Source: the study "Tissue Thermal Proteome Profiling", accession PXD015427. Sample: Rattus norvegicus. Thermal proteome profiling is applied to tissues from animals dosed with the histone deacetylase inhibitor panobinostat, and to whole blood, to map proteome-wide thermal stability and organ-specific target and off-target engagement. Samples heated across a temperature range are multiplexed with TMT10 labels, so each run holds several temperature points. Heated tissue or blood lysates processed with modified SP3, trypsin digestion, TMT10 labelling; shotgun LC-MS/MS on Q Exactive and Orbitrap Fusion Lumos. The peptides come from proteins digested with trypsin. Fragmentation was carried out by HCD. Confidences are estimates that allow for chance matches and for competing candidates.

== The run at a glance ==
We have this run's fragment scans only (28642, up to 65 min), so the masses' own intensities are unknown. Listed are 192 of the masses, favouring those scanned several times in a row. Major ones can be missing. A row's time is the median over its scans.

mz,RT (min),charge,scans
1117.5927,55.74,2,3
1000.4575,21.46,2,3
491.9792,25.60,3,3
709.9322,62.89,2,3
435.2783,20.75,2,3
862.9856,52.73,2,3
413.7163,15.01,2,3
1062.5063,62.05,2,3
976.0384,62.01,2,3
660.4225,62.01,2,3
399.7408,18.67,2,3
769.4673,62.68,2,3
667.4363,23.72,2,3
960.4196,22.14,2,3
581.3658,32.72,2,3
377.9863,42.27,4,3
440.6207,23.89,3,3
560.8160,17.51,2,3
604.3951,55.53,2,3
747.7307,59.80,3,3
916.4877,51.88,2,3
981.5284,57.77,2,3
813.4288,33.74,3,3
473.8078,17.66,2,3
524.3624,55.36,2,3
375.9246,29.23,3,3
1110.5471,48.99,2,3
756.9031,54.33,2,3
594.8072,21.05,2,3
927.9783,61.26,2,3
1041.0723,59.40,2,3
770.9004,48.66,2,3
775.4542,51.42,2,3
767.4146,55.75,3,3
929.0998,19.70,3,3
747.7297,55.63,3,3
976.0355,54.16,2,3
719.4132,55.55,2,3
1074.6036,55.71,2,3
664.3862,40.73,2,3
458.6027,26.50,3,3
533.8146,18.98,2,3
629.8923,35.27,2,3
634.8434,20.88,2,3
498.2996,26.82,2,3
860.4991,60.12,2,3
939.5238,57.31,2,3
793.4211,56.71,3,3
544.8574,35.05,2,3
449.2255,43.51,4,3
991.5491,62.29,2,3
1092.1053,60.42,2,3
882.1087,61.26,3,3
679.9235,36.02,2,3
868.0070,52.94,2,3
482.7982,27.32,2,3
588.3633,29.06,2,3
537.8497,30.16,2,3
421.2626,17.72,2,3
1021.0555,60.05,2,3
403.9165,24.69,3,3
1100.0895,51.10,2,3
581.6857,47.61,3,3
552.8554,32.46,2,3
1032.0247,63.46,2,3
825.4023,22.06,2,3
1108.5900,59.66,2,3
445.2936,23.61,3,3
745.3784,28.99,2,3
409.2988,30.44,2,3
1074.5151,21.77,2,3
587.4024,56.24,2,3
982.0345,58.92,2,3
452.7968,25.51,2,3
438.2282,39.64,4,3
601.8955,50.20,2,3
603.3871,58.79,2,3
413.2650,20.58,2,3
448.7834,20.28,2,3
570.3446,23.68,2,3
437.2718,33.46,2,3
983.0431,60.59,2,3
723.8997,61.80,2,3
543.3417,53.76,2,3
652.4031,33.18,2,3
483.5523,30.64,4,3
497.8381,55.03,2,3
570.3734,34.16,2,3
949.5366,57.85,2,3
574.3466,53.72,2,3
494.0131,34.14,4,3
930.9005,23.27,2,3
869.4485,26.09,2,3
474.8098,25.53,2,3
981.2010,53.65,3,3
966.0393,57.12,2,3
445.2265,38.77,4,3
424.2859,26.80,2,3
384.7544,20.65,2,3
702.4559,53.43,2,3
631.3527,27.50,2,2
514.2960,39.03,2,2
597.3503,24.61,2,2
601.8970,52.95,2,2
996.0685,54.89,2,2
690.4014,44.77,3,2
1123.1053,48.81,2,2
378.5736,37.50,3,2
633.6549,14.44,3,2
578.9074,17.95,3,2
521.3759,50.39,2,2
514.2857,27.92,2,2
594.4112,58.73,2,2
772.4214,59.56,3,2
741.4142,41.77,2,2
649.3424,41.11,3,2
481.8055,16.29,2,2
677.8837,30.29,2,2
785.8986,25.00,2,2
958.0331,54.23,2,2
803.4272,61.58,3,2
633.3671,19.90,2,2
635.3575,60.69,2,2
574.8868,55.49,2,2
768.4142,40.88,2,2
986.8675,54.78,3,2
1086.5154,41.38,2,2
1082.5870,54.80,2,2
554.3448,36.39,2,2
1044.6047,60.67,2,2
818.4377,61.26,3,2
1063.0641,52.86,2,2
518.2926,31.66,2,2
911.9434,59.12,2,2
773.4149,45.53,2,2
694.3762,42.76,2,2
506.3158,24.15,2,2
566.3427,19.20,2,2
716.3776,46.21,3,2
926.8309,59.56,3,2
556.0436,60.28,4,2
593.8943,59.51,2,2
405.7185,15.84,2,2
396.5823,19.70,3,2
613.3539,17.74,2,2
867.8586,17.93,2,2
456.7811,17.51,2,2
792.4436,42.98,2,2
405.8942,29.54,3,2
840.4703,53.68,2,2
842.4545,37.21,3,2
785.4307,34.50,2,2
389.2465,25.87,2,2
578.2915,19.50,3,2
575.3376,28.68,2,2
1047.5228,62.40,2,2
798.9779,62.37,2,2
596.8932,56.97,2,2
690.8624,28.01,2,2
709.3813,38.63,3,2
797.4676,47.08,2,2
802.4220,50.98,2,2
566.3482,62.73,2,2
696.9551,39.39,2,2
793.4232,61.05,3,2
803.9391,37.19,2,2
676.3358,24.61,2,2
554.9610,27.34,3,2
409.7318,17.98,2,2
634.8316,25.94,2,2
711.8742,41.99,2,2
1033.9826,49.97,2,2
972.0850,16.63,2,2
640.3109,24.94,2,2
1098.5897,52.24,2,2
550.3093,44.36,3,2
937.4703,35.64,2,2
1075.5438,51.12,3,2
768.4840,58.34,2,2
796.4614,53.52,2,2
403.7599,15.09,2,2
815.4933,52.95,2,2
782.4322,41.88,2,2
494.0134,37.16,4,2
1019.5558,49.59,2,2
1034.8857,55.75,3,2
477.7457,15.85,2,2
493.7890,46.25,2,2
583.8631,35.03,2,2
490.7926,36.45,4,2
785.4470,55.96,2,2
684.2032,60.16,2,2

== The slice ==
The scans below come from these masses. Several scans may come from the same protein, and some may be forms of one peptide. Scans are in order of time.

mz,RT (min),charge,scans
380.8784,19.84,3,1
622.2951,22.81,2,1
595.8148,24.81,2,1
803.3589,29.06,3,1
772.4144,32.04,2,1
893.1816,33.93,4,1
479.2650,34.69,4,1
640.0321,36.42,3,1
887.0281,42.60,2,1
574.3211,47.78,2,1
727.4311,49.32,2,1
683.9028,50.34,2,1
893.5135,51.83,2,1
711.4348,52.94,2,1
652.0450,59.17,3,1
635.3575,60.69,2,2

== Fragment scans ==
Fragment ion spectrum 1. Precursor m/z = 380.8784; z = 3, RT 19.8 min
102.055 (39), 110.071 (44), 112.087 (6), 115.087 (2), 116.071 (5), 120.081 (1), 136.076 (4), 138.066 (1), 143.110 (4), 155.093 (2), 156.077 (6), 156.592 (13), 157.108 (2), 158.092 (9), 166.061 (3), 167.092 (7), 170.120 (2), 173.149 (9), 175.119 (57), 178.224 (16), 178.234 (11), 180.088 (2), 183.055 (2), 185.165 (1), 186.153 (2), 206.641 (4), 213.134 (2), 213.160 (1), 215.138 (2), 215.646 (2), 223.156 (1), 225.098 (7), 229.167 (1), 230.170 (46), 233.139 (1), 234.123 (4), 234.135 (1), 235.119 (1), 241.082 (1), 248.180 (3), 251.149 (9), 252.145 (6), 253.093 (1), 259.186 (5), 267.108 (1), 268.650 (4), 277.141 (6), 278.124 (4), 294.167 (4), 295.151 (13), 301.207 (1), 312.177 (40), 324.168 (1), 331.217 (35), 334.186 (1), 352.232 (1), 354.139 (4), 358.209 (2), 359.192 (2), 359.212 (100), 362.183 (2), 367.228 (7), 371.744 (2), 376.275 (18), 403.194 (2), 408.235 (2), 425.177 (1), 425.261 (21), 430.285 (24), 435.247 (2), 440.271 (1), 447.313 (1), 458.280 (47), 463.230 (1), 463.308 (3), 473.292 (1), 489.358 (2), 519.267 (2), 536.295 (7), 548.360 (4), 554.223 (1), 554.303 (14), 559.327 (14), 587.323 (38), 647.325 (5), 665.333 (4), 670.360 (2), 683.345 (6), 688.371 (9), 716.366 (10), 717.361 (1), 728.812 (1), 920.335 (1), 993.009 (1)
Assignments:
  175.12 y(1) +R
  312.18 y(2) +H
  156.59 y(2) 2+
  425.26 y(3) +L
  213.13 y(3) 2+
  554.30 y(4) +E
  683.35 y(5) +E
  359.21 b(1) +[+229.1629]-E
  458.28 b(2) +V
  587.32 b(3) +E
  716.37 b(4) +E
  157.11 y(1)-H2O
  158.09 y(1)-NH3
  294.17 y(2)-H2O
  295.15 y(2)-NH3
  408.24 y(3)-NH3
  536.30 y(4)-H2O
  268.65 y(4)-H2O 2+
  665.33 y(5)-H2O
  440.27 b(2)-H2O
  331.22 a(1)
  430.29 a(2)
  559.33 a(3)
  688.37 a(4)
  223.16 int. LH-CO
  251.15 int. LH
  102.06 imm E
  110.07 imm H
  112.09 imm R-NH3
  230.17 intact tag
Sequence: [+229.1629]-EVEELHR
How sure: 0.90

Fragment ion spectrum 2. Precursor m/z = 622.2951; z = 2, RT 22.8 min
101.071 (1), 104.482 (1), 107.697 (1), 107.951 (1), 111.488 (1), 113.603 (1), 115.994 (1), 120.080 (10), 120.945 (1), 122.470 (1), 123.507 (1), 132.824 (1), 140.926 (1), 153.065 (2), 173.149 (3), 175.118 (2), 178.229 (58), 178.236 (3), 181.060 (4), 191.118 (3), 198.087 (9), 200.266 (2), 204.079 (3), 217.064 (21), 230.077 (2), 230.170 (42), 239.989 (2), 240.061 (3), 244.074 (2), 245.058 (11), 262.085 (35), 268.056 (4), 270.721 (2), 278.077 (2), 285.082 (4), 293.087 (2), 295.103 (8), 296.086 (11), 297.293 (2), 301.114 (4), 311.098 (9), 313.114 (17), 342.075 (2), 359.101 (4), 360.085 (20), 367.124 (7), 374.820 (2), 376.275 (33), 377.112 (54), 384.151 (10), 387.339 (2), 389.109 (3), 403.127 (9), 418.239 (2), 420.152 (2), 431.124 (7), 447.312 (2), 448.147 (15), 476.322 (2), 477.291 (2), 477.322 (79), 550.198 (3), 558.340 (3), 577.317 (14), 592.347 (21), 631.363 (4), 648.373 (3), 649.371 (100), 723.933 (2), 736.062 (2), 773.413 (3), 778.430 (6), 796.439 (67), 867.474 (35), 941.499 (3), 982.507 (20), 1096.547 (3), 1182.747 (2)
Assignments:
  376.28 y(1) +K[+229.1629]
  477.32 y(2) +T
  592.35 y(3) +D
  649.37 y(4) +G
  796.44 y(5) +F
  867.47 y(6) +A
  982.51 y(7) +D
  1096.55 y(8) +N
  262.09 b(2) +M[+15.9949]N
  377.11 b(3) +D
  448.15 b(4) +A
  631.36 y(4)-H2O
  778.43 y(5)-H2O
  198.09 b(2)-CH4SO
  244.07 b(2)-H2O
  245.06 b(2)-NH3
  313.11 b(3)-CH4SO
  359.10 b(3)-H2O
  360.09 b(3)-NH3
  384.15 b(4)-CH4SO
  431.12 b(4)-NH3
  420.15 a(4)
  230.08 int. ND
  301.11 int. NDA
  120.08 imm F
  230.17 intact tag
Sequence: M[+15.9949]NDAFGDTK[+229.1629]
How sure: 0.99

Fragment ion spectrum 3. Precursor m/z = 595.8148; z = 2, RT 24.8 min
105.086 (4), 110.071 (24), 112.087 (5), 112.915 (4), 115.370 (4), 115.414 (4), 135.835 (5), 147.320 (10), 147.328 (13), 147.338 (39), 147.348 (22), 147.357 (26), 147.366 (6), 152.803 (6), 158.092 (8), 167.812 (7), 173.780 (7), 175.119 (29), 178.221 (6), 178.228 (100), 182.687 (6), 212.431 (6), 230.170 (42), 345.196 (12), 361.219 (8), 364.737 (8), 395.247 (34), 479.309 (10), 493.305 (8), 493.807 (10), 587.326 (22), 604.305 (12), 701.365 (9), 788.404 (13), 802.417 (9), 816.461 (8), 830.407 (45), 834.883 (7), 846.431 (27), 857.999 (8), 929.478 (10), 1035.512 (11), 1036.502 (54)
Assignments:
  175.12 y(1) +R
  361.22 y(3) +VS
  604.31 y(5) +NE
  846.43 y(7) +LE
  345.20 b(1) +[+229.1629]-D
  587.33 b(3) +LE
  701.37 b(4) +N
  830.41 b(5) +E
  929.48 b(6) +V
  158.09 y(1)-NH3
  802.42 a(5)
  112.09 imm R-NH3
  230.17 intact tag
Sequence: [+229.1629]-DLENEVSR
How sure: 0.99

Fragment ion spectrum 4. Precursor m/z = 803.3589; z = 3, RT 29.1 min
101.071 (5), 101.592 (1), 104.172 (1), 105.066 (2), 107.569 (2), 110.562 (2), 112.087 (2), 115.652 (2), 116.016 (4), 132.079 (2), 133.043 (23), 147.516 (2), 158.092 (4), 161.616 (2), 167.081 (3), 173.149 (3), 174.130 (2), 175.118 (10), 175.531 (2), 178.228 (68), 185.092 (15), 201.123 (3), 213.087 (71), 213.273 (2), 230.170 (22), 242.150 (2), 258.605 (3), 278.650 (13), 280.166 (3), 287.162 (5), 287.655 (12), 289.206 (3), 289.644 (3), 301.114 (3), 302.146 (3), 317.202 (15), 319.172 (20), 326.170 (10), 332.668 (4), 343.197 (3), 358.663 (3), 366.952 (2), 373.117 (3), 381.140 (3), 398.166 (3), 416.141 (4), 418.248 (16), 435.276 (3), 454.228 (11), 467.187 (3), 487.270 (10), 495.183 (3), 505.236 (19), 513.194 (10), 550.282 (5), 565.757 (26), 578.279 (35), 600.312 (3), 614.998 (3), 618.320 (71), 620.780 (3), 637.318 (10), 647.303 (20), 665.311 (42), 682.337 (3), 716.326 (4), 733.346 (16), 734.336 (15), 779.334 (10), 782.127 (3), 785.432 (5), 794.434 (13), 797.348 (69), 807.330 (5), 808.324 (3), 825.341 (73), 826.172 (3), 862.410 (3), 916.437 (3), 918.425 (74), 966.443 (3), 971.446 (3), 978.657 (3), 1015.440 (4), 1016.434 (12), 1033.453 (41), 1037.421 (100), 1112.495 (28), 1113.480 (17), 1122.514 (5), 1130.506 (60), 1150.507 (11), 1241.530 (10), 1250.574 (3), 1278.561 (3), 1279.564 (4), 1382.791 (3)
Assignments:
  175.12 y(1) +R
  319.17 y(3) +SG
  505.24 y(5) +GE
  618.32 y(6) +L
  733.35 y(7) +D
  918.43 y(9) +GQ
  1033.45 y(10) +N[+0.9840]
  1130.51 y(11) +P
  565.76 y(11) 2+
  317.20 b(1) +[+229.1629]-S
  418.25 b(2) +T
  578.28 b(3) +C[+57.0215]
  665.31 b(4) +S
  825.34 b(5) +C[+57.0215]
  1037.42 b(7) +PD
  1150.51 b(8) +L
  1278.56 b(9) +Q
  158.09 y(1)-NH3
  302.15 y(3)-NH3
  600.31 y(6)-H2O
  716.33 y(7)-NH3
  358.66 y(7)-NH3 2+
  1015.44 y(10)-H2O
  1016.43 y(10)-NH3
  1112.50 y(11)-H2O
  1113.48 y(11)-NH3
  1241.53 y(12)-NH3
  620.78 y(12)-H2O 2+
  647.30 b(4)-H2O
  807.33 b(5)-H2O
  289.21 a(1)
  550.28 a(3)
  637.32 a(4)
  1122.51 a(8)
  1250.57 a(9)
  797.35 parent-H2O 3+
  185.09 int. PD-CO
  213.09 int. PD
  242.15 int. LQ
  301.11 int. N[+0.9840]GQ
  326.17 int. PDL
  373.12 int. C[+57.0215]PD
  398.17 int. QPN[+0.9840]G
  416.14 int. N[+0.9840]GQD
  454.23 int. PDLQ
  513.19 int. PN[+0.9840]GQD
  101.07 imm Q
  112.09 imm R-NH3
  133.04 imm C(cam)
  230.17 intact tag
  1279.56 b(9) isotope
Sequence: [+229.1629]-STC[+57.0215]SC[+57.0215]PDLQPN[+0.9840]GQDLGESGR
How sure: 0.90

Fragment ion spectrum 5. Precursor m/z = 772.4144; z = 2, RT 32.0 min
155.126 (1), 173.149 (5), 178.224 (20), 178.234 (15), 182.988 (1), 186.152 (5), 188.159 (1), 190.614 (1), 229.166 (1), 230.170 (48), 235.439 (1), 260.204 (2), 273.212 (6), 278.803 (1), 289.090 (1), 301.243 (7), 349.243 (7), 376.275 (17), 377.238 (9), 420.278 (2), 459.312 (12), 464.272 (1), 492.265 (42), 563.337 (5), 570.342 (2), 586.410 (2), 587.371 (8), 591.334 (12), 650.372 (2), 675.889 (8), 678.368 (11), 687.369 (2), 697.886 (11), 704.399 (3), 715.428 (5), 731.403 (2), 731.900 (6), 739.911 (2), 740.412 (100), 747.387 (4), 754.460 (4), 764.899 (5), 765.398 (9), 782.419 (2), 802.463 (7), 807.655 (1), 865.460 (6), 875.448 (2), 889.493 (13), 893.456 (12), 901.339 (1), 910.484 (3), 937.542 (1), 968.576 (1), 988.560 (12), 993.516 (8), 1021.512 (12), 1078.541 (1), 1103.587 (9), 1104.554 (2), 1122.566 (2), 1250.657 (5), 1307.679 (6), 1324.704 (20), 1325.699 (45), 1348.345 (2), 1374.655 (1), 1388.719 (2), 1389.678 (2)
Assignments:
  376.28 y(1) +K[+229.1629]
  377.24 b(1) +[+229.1629]-F
  492.27 b(2) +D
  591.33 b(3) +V
  678.37 b(4) +S
  765.40 b(5) +S
  893.46 b(6) +Q
  1021.51 b(7) +Q
  459.31 y(2)-CH4SO
  587.37 y(3)-CH4SO
  715.43 y(4)-CH4SO
  802.46 y(5)-CH4SO
  889.49 y(6)-CH4SO
  988.56 y(7)-CH4SO
  1103.59 y(8)-CH4SO
  747.39 b(5)-H2O
  875.45 b(6)-H2O
  1104.55 b(8)-CH4SO
  349.24 a(1)
  464.27 a(2)
  563.34 a(3)
  650.37 a(4)
  865.46 a(6)
  993.52 a(7)
  740.41 parent-CH4SO 2+
  230.17 intact tag
Sequence: [+229.1629]-FDVSSQQM[+15.9949]K[+229.1629]
How sure: 0.99

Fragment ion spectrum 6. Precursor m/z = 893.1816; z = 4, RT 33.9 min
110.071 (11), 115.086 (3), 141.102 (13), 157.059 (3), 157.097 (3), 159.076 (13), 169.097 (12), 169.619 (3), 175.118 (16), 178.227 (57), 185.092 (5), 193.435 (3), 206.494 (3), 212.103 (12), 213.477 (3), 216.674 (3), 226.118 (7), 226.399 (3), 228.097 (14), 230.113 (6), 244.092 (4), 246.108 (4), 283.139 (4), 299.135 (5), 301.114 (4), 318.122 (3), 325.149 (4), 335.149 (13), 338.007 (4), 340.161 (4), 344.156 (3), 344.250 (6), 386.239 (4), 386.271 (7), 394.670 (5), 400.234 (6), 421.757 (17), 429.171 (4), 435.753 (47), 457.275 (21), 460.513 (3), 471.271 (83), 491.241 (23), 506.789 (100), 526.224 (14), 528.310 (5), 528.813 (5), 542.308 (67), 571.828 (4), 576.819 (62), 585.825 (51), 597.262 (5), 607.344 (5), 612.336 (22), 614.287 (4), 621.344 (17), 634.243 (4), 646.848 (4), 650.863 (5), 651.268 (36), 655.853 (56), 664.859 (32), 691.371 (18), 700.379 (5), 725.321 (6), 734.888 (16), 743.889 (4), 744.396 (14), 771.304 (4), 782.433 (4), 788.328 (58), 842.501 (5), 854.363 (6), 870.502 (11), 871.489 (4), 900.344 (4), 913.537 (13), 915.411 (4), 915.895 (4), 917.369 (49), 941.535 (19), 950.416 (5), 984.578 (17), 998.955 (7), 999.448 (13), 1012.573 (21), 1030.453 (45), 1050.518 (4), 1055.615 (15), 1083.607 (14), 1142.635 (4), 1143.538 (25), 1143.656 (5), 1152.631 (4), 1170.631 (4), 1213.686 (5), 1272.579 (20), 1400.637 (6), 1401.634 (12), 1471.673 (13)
Assignments:
  175.12 y(1) +R
  335.15 y(2) +C[+57.0215]
  491.24 y(4) +GV
  651.27 y(5) +C[+57.0215]
  788.33 y(6) +H
  394.67 y(6) 2+
  917.37 y(7) +E
  1030.45 y(8) +L
  344.16 y(8) 3+
  1143.54 y(9) +L
  1272.58 y(10) +E
  1400.64 y(11) +Q
  1471.67 y(12) +A
  950.42 y(18) 2+
  998.96 y(19) 2+ +P
  386.27 b(1) +[+229.1629]-R
  400.23 b(6) 2+
  870.50 b(7) +A
  435.75 b(7) 2+
  941.54 b(8) +A
  471.27 b(8) 2+
  1012.57 b(9) +A
  506.79 b(9) 2+
  1083.61 b(10) +A
  542.31 b(10) 2+
  1170.63 b(11) +S
  585.83 b(11) 2+
  621.34 b(12) 2+ +A
  664.86 b(13) 2+ +S
  700.38 b(14) 2+ +A
  743.89 b(15) 2+ +S
  318.12 y(2)-NH3
  634.24 y(5)-NH3
  771.30 y(6)-NH3
  900.34 y(7)-NH3
  782.43 b(6)-NH3
  1152.63 b(11)-H2O
  576.82 b(11)-H2O 2+
  612.34 b(12)-H2O 2+
  655.85 b(13)-H2O 2+
  691.37 b(14)-H2O 2+
  734.89 b(15)-H2O 2+
  842.50 a(7)
  913.54 a(8)
  984.58 a(9)
  1055.62 a(10)
  141.10 int. PA-CO
  157.10 int. GV
  159.08 int. AS
  169.10 int. PA
  185.09 int. SP
  212.10 int. AAS-H2O
  226.12 int. PAG
  228.10 int. ASS-H2O
  230.11 int. AAS
  244.09 int. GGE
  246.11 int. ASS
  283.14 int. PAGG
  301.11 int. GGGE
  340.16 int. PAGGG
  110.07 imm H
Sequence: [+229.1629]-RPAASSAAAASASASSPAGGGGEAQELLEHC[+57.0215]GVC[+57.0215]R
How sure: 0.99

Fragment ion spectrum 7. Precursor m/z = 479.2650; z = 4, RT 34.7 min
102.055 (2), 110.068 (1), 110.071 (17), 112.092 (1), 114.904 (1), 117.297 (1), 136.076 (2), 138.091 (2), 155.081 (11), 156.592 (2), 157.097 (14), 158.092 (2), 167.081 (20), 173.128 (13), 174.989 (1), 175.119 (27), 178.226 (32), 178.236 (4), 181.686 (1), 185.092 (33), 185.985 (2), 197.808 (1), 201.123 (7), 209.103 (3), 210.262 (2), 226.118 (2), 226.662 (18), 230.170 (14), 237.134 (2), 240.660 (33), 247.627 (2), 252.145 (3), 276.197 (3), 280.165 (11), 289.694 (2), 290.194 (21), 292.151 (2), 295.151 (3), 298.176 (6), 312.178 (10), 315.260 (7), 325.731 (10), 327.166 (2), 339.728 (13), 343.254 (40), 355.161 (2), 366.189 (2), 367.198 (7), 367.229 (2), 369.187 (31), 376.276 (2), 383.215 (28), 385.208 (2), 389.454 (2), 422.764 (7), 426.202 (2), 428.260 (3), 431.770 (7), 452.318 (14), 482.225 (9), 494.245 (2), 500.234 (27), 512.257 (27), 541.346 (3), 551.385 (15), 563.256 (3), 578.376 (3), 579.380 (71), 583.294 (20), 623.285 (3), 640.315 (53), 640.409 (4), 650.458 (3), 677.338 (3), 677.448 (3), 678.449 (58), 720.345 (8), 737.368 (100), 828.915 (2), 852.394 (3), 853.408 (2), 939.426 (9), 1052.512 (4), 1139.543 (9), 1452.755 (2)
Assignments:
  175.12 y(1) +R
  312.18 y(2) +H
  156.59 y(2) 2+
  383.22 y(3) +A
  512.26 y(4) +E
  583.29 y(5) +A
  292.15 y(5) 2+
  640.32 y(6) +G
  737.37 y(7) +P
  369.19 y(7) 2+
  852.39 y(8) +D
  939.43 y(9) +S
  1052.51 y(10) +L
  1139.54 y(11) +S
  343.25 b(1) +[+229.1629]-I
  240.66 b(2) 2+ +H
  579.38 b(3) +V
  290.19 b(3) 2+
  678.45 b(4) +V
  339.73 b(4) 2+
  431.77 b(6) 2+ +PS
  158.09 y(1)-NH3
  295.15 y(2)-NH3
  366.19 y(3)-NH3
  494.25 y(4)-H2O
  247.63 y(4)-H2O 2+
  623.29 y(6)-NH3
  720.35 y(7)-NH3
  422.76 b(6)-H2O 2+
  315.26 a(1)
  452.32 a(2)
  551.39 a(3)
  650.46 a(4)
  155.08 int. PG
  157.10 int. PS-CO
  167.08 int. PS-H2O
  173.13 int. SL-CO
  185.09 int. PS
  201.12 int. SL
  209.10 int. AH
  226.12 int. PGA
  237.13 int. HV
  280.17 int. PSL-H2O
  298.18 int. PSL
  355.16 int. PGAE
  385.21 int. PSLS
  500.23 int. PSLSD
  563.26 int. PGAEAH
  102.06 imm E
  110.07 imm H
  230.17 intact tag
Sequence: [+229.1629]-IHVVPSLSDPGAEAHR
How sure: 0.99

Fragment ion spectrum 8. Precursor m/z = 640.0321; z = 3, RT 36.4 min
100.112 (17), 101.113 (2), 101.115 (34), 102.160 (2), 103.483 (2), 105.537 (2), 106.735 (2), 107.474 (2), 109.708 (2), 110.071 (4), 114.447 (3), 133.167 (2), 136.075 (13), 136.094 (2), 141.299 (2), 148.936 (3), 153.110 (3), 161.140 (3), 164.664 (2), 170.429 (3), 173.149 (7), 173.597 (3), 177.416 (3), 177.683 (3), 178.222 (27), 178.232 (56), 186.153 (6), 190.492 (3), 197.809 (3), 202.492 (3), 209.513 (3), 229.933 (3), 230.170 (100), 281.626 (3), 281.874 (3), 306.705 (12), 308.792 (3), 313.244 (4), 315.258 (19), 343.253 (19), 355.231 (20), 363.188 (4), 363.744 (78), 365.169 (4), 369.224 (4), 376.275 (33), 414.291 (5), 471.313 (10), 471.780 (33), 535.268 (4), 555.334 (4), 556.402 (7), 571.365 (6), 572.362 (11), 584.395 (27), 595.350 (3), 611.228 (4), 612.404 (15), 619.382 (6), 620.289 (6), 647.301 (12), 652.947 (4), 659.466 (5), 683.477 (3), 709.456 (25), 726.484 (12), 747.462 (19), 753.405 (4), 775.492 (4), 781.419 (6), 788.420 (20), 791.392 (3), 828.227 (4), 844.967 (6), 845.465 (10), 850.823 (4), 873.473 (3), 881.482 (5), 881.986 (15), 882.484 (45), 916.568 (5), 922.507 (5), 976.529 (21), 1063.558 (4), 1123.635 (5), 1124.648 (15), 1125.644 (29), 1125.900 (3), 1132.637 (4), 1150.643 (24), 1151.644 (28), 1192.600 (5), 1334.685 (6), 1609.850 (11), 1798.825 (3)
Assignments:
  376.28 y(1) +K[+229.1629]
  726.48 y(4) +PPR
  363.74 y(4) 2+
  471.78 y(6) 2+ +SE
  1334.69 y(9) +YND
  788.42 y(12) 2+ +AGL
  343.25 b(1) +[+229.1629]-I
  414.29 b(2) +A
  471.31 b(3) +G
  584.40 b(4) +L
  747.46 b(5) +Y
  976.53 b(7) +ND
  1063.56 b(8) +S
  1192.60 b(9) +E
  612.40 y(3)-NH3
  306.71 y(3)-NH3 2+
  709.46 y(4)-NH3
  355.23 y(4)-NH3 2+
  315.26 a(1)
  556.40 a(4)
  136.08 imm Y
  230.17 intact tag
Sequence: [+229.1629]-IAGLYNDSEPPRK[+229.1629]
How sure: 0.99

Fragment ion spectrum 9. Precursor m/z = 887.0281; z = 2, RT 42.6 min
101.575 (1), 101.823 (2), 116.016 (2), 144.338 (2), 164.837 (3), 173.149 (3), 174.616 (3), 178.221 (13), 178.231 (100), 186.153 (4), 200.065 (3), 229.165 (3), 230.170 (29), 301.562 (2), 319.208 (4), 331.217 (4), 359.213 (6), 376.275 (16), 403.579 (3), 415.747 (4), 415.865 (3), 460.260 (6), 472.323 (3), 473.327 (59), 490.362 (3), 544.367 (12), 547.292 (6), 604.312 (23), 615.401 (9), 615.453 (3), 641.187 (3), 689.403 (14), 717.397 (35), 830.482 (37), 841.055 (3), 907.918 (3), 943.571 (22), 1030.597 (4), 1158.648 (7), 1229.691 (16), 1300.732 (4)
Assignments:
  376.28 y(1) +K[+229.1629]
  473.33 y(2) +P
  544.37 y(3) +A
  615.40 y(4) +A
  415.75 y(6) 2+ +SQ
  359.21 b(1) +[+229.1629]-E
  460.26 b(2) +T
  547.29 b(3) +S
  604.31 b(4) +G
  717.40 b(5) +I
  830.48 b(6) +I
  943.57 b(7) +L
  1030.60 b(8) +S
  1158.65 b(9) +Q
  1229.69 b(10) +A
  1300.73 b(11) +A
  331.22 a(1)
  689.40 a(5)
  230.17 intact tag
Sequence: [+229.1629]-ETSGIILSQAAPK[+229.1629]
How sure: 0.99

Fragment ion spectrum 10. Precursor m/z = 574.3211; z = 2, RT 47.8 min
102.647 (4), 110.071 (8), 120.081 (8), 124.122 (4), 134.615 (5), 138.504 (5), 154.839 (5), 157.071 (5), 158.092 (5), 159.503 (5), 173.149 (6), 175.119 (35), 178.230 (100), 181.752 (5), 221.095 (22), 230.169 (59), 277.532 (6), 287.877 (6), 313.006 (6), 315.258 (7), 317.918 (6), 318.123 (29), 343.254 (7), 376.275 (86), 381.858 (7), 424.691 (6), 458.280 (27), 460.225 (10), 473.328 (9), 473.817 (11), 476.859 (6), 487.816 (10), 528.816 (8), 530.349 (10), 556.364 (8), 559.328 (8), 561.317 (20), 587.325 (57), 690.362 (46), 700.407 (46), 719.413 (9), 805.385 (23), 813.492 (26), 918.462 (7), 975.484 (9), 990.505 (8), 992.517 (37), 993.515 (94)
Assignments:
  175.12 y(1) +R
  561.32 y(4) +ILC[+57.0215]
  690.36 y(5) +E
  805.39 y(6) +D
  343.25 b(1) +[+229.1629]-L
  458.28 b(2) +D
  587.33 b(3) +E
  700.41 b(4) +I
  813.49 b(5) +L
  158.09 y(1)-NH3
  318.12 y(2)-NH3
  315.26 a(1)
  559.33 a(3)
  230.17 intact tag
Sequence: [+229.1629]-LDEILC[+57.0215]R
How sure: 0.99

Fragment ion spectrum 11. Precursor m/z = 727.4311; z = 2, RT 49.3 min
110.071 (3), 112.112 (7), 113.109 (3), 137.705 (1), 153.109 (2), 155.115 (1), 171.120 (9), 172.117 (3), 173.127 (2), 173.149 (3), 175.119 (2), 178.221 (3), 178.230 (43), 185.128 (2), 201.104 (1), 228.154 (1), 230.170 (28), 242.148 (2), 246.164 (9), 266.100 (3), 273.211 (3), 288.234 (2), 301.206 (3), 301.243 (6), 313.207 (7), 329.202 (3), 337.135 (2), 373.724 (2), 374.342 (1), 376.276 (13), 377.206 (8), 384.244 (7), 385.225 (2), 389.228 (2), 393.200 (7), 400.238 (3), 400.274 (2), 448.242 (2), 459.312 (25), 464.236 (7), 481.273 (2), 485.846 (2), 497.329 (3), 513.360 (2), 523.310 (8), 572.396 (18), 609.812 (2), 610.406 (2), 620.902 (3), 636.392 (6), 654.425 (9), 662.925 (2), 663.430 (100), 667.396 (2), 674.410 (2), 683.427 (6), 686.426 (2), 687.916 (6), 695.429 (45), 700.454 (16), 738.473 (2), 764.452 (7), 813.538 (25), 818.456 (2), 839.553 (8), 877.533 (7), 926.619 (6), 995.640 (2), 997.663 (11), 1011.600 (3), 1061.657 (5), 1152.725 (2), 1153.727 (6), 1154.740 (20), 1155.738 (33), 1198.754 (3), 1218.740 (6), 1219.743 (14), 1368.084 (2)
Assignments:
  376.28 y(1) +K[+229.1629]
  523.31 y(2) +M[+15.9949]
  636.39 y(3) +I
  764.45 y(4) +Q
  877.53 y(5) +L
  1061.66 y(7) +AI
  393.20 b(1) +[+229.1629]-M[+31.9898]
  464.24 b(2) +A
  818.46 b(5) +ILQ
  459.31 y(2)-CH4SO
  572.40 y(3)-CH4SO
  700.45 y(4)-CH4SO
  813.54 y(5)-CH4SO
  926.62 y(6)-CH4SO
  997.66 y(7)-CH4SO
  695.43 parent-CH4SO 2+
  230.17 intact tag
Sequence: [+229.1629]-M[+31.9898]AILQIM[+15.9949]K[+229.1629]
How sure: 0.40
Other candidates: none of these [0.60]

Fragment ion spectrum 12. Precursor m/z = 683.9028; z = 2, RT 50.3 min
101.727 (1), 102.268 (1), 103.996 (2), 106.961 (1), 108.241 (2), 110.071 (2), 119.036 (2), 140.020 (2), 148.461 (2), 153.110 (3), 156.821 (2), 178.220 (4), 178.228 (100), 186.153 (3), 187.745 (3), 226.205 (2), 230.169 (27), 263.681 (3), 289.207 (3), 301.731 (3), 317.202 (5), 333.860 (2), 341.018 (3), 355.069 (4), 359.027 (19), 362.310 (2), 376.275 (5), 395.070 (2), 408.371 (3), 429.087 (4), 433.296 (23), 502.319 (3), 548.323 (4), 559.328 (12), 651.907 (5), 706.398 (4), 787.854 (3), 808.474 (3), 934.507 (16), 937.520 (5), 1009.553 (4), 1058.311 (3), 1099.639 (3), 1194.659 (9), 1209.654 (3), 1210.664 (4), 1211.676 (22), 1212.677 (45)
Assignments:
  376.28 y(1) +K[+229.1629]
  433.30 y(2) +G
  548.32 y(3) +D
  808.47 y(5) +FL
  937.52 y(6) +E
  317.20 b(1) +[+229.1629]-S
  559.33 b(3) +LE
  706.40 b(4) +F
  934.51 b(6) +LD
  289.21 a(1)
  230.17 intact tag
Sequence: [+229.1629]-SLEFLDGK[+229.1629]
How sure: 0.99

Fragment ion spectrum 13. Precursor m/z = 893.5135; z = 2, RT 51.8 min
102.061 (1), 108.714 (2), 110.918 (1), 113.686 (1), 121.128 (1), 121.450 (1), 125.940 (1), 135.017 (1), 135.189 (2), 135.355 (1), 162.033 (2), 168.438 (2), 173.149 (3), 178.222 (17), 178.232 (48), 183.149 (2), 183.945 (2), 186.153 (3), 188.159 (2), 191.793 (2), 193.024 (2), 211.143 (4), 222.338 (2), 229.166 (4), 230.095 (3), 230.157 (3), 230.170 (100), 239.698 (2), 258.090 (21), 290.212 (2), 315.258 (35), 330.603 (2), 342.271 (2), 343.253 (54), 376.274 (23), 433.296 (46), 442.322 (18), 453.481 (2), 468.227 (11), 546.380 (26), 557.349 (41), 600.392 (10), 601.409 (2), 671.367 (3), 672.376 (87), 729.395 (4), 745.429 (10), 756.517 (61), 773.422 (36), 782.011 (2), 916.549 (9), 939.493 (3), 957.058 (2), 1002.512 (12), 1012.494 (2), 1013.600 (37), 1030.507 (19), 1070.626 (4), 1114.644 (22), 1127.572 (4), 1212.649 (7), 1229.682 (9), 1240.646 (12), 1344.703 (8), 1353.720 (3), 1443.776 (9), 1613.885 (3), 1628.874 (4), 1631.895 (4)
Assignments:
  376.27 y(1) +K[+229.1629]
  433.30 y(2) +G
  546.38 y(3) +L
  756.52 y(5) +PL
  916.55 y(6) +C[+57.0215]
  1013.60 y(7) +P
  1114.64 y(8) +T
  1229.68 y(9) +D
  1344.70 y(10) +D
  1443.78 y(11) +V
  343.25 b(1) +[+229.1629]-I
  442.32 b(2) +V
  557.35 b(3) +D
  672.38 b(4) +D
  773.42 b(5) +T
  1030.51 b(7) +PC[+57.0215]
  1240.65 b(9) +PL
  1353.72 b(10) +L
  1212.65 y(9)-NH3
  1012.49 b(7)-H2O
  315.26 a(1)
  745.43 a(5)
  1002.51 a(7)
  183.15 int. PL-CO
  211.14 int. PL
  230.10 int. PC[+57.0215]-CO
  258.09 int. PC[+57.0215]
  468.23 int. PC[+57.0215]PL
  230.17 intact tag
Sequence: [+229.1629]-IVDDTPC[+57.0215]PLLGK[+229.1629]
How sure: 0.99

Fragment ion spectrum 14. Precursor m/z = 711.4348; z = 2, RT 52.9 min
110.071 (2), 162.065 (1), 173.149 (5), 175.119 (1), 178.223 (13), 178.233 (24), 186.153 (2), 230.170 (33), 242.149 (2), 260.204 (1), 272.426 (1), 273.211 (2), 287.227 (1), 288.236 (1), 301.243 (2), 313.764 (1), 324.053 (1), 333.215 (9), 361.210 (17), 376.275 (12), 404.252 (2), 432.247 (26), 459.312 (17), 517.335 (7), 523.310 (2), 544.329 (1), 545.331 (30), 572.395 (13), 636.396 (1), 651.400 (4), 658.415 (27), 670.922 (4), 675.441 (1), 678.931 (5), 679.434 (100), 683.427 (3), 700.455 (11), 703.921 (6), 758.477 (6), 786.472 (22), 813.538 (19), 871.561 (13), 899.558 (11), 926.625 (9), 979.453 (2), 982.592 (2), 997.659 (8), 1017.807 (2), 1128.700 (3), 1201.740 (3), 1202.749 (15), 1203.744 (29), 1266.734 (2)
Assignments:
  376.28 y(1) +K[+229.1629]
  523.31 y(2) +M[+15.9949]
  636.40 y(3) +I
  361.21 b(1) +[+229.1629]-M
  432.25 b(2) +A
  545.33 b(3) +I
  658.42 b(4) +L
  786.47 b(5) +Q
  899.56 b(6) +I
  459.31 y(2)-CH4SO
  572.40 y(3)-CH4SO
  700.46 y(4)-CH4SO
  813.54 y(5)-CH4SO
  926.63 y(6)-CH4SO
  997.66 y(7)-CH4SO
  982.59 b(7)-CH4SO
  333.22 a(1)
  404.25 a(2)
  517.34 a(3)
  758.48 a(5)
  871.56 a(6)
  679.43 parent-CH4SO 2+
  230.17 intact tag
Sequence: [+229.1629]-MAILQIM[+15.9949]K[+229.1629]
How sure: 0.99

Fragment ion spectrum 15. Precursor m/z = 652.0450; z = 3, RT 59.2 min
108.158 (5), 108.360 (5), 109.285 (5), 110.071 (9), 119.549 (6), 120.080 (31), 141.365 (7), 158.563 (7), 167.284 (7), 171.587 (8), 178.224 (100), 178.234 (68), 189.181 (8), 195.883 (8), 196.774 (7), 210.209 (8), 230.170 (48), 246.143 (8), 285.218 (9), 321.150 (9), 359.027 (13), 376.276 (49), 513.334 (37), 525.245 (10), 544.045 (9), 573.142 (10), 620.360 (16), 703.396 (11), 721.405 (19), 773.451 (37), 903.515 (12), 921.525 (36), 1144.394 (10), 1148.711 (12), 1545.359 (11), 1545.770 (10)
Assignments:
  376.28 y(1) +K[+229.1629]
  513.33 y(2) +H
  773.45 y(4) +PY
  620.36 b(4)
  721.41 b(5) +T
  921.53 b(7) +LS
  903.52 b(7)-H2O
  110.07 imm H
  120.08 imm F
  230.17 intact tag
Sequence: [+229.1629]-AFTATLSLFPYHK[+229.1629]
How sure: 0.99

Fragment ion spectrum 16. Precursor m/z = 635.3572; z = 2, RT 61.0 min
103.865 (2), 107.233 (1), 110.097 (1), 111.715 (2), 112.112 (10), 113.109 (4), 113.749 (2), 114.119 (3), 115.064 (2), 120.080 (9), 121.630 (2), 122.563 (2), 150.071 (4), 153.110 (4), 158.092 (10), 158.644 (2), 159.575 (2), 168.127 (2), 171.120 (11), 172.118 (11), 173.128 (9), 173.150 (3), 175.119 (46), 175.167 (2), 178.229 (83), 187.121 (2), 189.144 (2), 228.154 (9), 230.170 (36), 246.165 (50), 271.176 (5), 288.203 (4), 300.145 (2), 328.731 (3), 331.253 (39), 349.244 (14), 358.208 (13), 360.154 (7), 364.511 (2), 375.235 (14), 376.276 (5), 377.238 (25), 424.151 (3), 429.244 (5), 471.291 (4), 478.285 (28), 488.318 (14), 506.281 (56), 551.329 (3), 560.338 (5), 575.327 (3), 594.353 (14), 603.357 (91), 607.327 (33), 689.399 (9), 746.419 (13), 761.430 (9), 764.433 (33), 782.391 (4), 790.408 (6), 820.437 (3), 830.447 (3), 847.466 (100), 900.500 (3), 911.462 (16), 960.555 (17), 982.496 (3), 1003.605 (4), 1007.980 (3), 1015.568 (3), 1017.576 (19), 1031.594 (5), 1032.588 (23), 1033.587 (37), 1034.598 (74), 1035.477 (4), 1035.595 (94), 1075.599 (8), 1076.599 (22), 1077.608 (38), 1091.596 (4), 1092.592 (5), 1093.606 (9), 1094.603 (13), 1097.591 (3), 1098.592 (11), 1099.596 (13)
Assignments:
  175.12 y(1) +R
  288.20 y(2) +L
  375.24 y(3) +S
  488.32 y(4) +L
  764.43 y(6) +EF
  506.28 b(2) +[+229.1629]-IM[+31.9898]
  782.39 b(4) +EF
  982.50 b(6) +LS
  158.09 y(1)-NH3
  271.18 y(2)-NH3
  358.21 y(3)-NH3
  471.29 y(4)-NH3
  746.42 y(6)-H2O
  478.29 a(2)
  607.33 a(3)
  120.08 imm F
  230.17 intact tag
Sequence: [+229.1629]-IM[+31.9898]EFLSLR
How sure: 0.90

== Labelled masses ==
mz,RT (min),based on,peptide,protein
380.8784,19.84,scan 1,[+229.1629]-EVEELHR,Cntrl
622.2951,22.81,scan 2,M[+15.9949]NDAFGDTK[+229.1629],Trim28
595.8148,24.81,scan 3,[+229.1629]-DLENEVSR,Cntrl
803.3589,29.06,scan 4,[+229.1629]-STC[+57.0215]SC[+57.0215]PDLQPN[+0.9840]GQDLGESGR,Nrdc
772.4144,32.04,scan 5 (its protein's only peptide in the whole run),[+229.1629]-FDVSSQQM[+15.9949]K[+229.1629],Bbs5 (rests on one peptide)
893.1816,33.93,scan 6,[+229.1629]-RPAASSAAAASASASSPAGGGGEAQELLEHC[+57.0215]GVC[+57.0215]R,Trim28
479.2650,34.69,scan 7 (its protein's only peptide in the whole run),[+229.1629]-IHVVPSLSDPGAEAHR,Znf672 (rests on one peptide)
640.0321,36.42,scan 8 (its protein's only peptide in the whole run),[+229.1629]-IAGLYNDSEPPRK[+229.1629],Sgf29 (rests on one peptide)
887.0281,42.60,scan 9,[+229.1629]-ETSGIILSQAAPK[+229.1629],Hsd11b1
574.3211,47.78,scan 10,[+229.1629]-LDEILC[+57.0215]R,Cntrl
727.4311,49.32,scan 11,[+229.1629]-M[+31.9898]AILQIM[+15.9949]K[+229.1629] (only a guess),"Trim28, if the peptide is right"
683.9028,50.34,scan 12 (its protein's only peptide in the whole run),[+229.1629]-SLEFLDGK[+229.1629],Ppp1r42 (rests on one peptide)
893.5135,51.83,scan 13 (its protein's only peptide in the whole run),[+229.1629]-IVDDTPC[+57.0215]PLLGK[+229.1629],Slc44a2 (rests on one peptide)
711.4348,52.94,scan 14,[+229.1629]-MAILQIM[+15.9949]K[+229.1629],Trim28
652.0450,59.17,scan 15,[+229.1629]-AFTATLSLFPYHK[+229.1629],Nrdc
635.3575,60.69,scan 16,[+229.1629]-IM[+31.9898]EFLSLR,Hsd11b1

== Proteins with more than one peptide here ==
- Scans 1, 3 and 10: 3 peptides of Centriolin (Cntrl, A0A1B0GWU0). These scans cover residues 578-584, 1322-1329 and 1357-1363 of its 2336 residues.
- Scans 2, 6 and 14: 3 peptides of Transcription intermediary factor 1-beta (Trim28, O08629). These scans cover residues 37-71, 299-306 and 797-805 of its 835 residues. Scan 11 may belong here too.
- Scans 4 and 15: 2 peptides of Nardilysin (Nrdc, P47245). These scans cover residues 57-76 and 1146-1158 of its 1161 residues.
- Scans 9 and 16: 2 peptides of 11-beta-hydroxysteroid dehydrogenase 1 (Hsd11b1, P16232). These scans cover residues 222-234 and 271-278 of its 288 residues.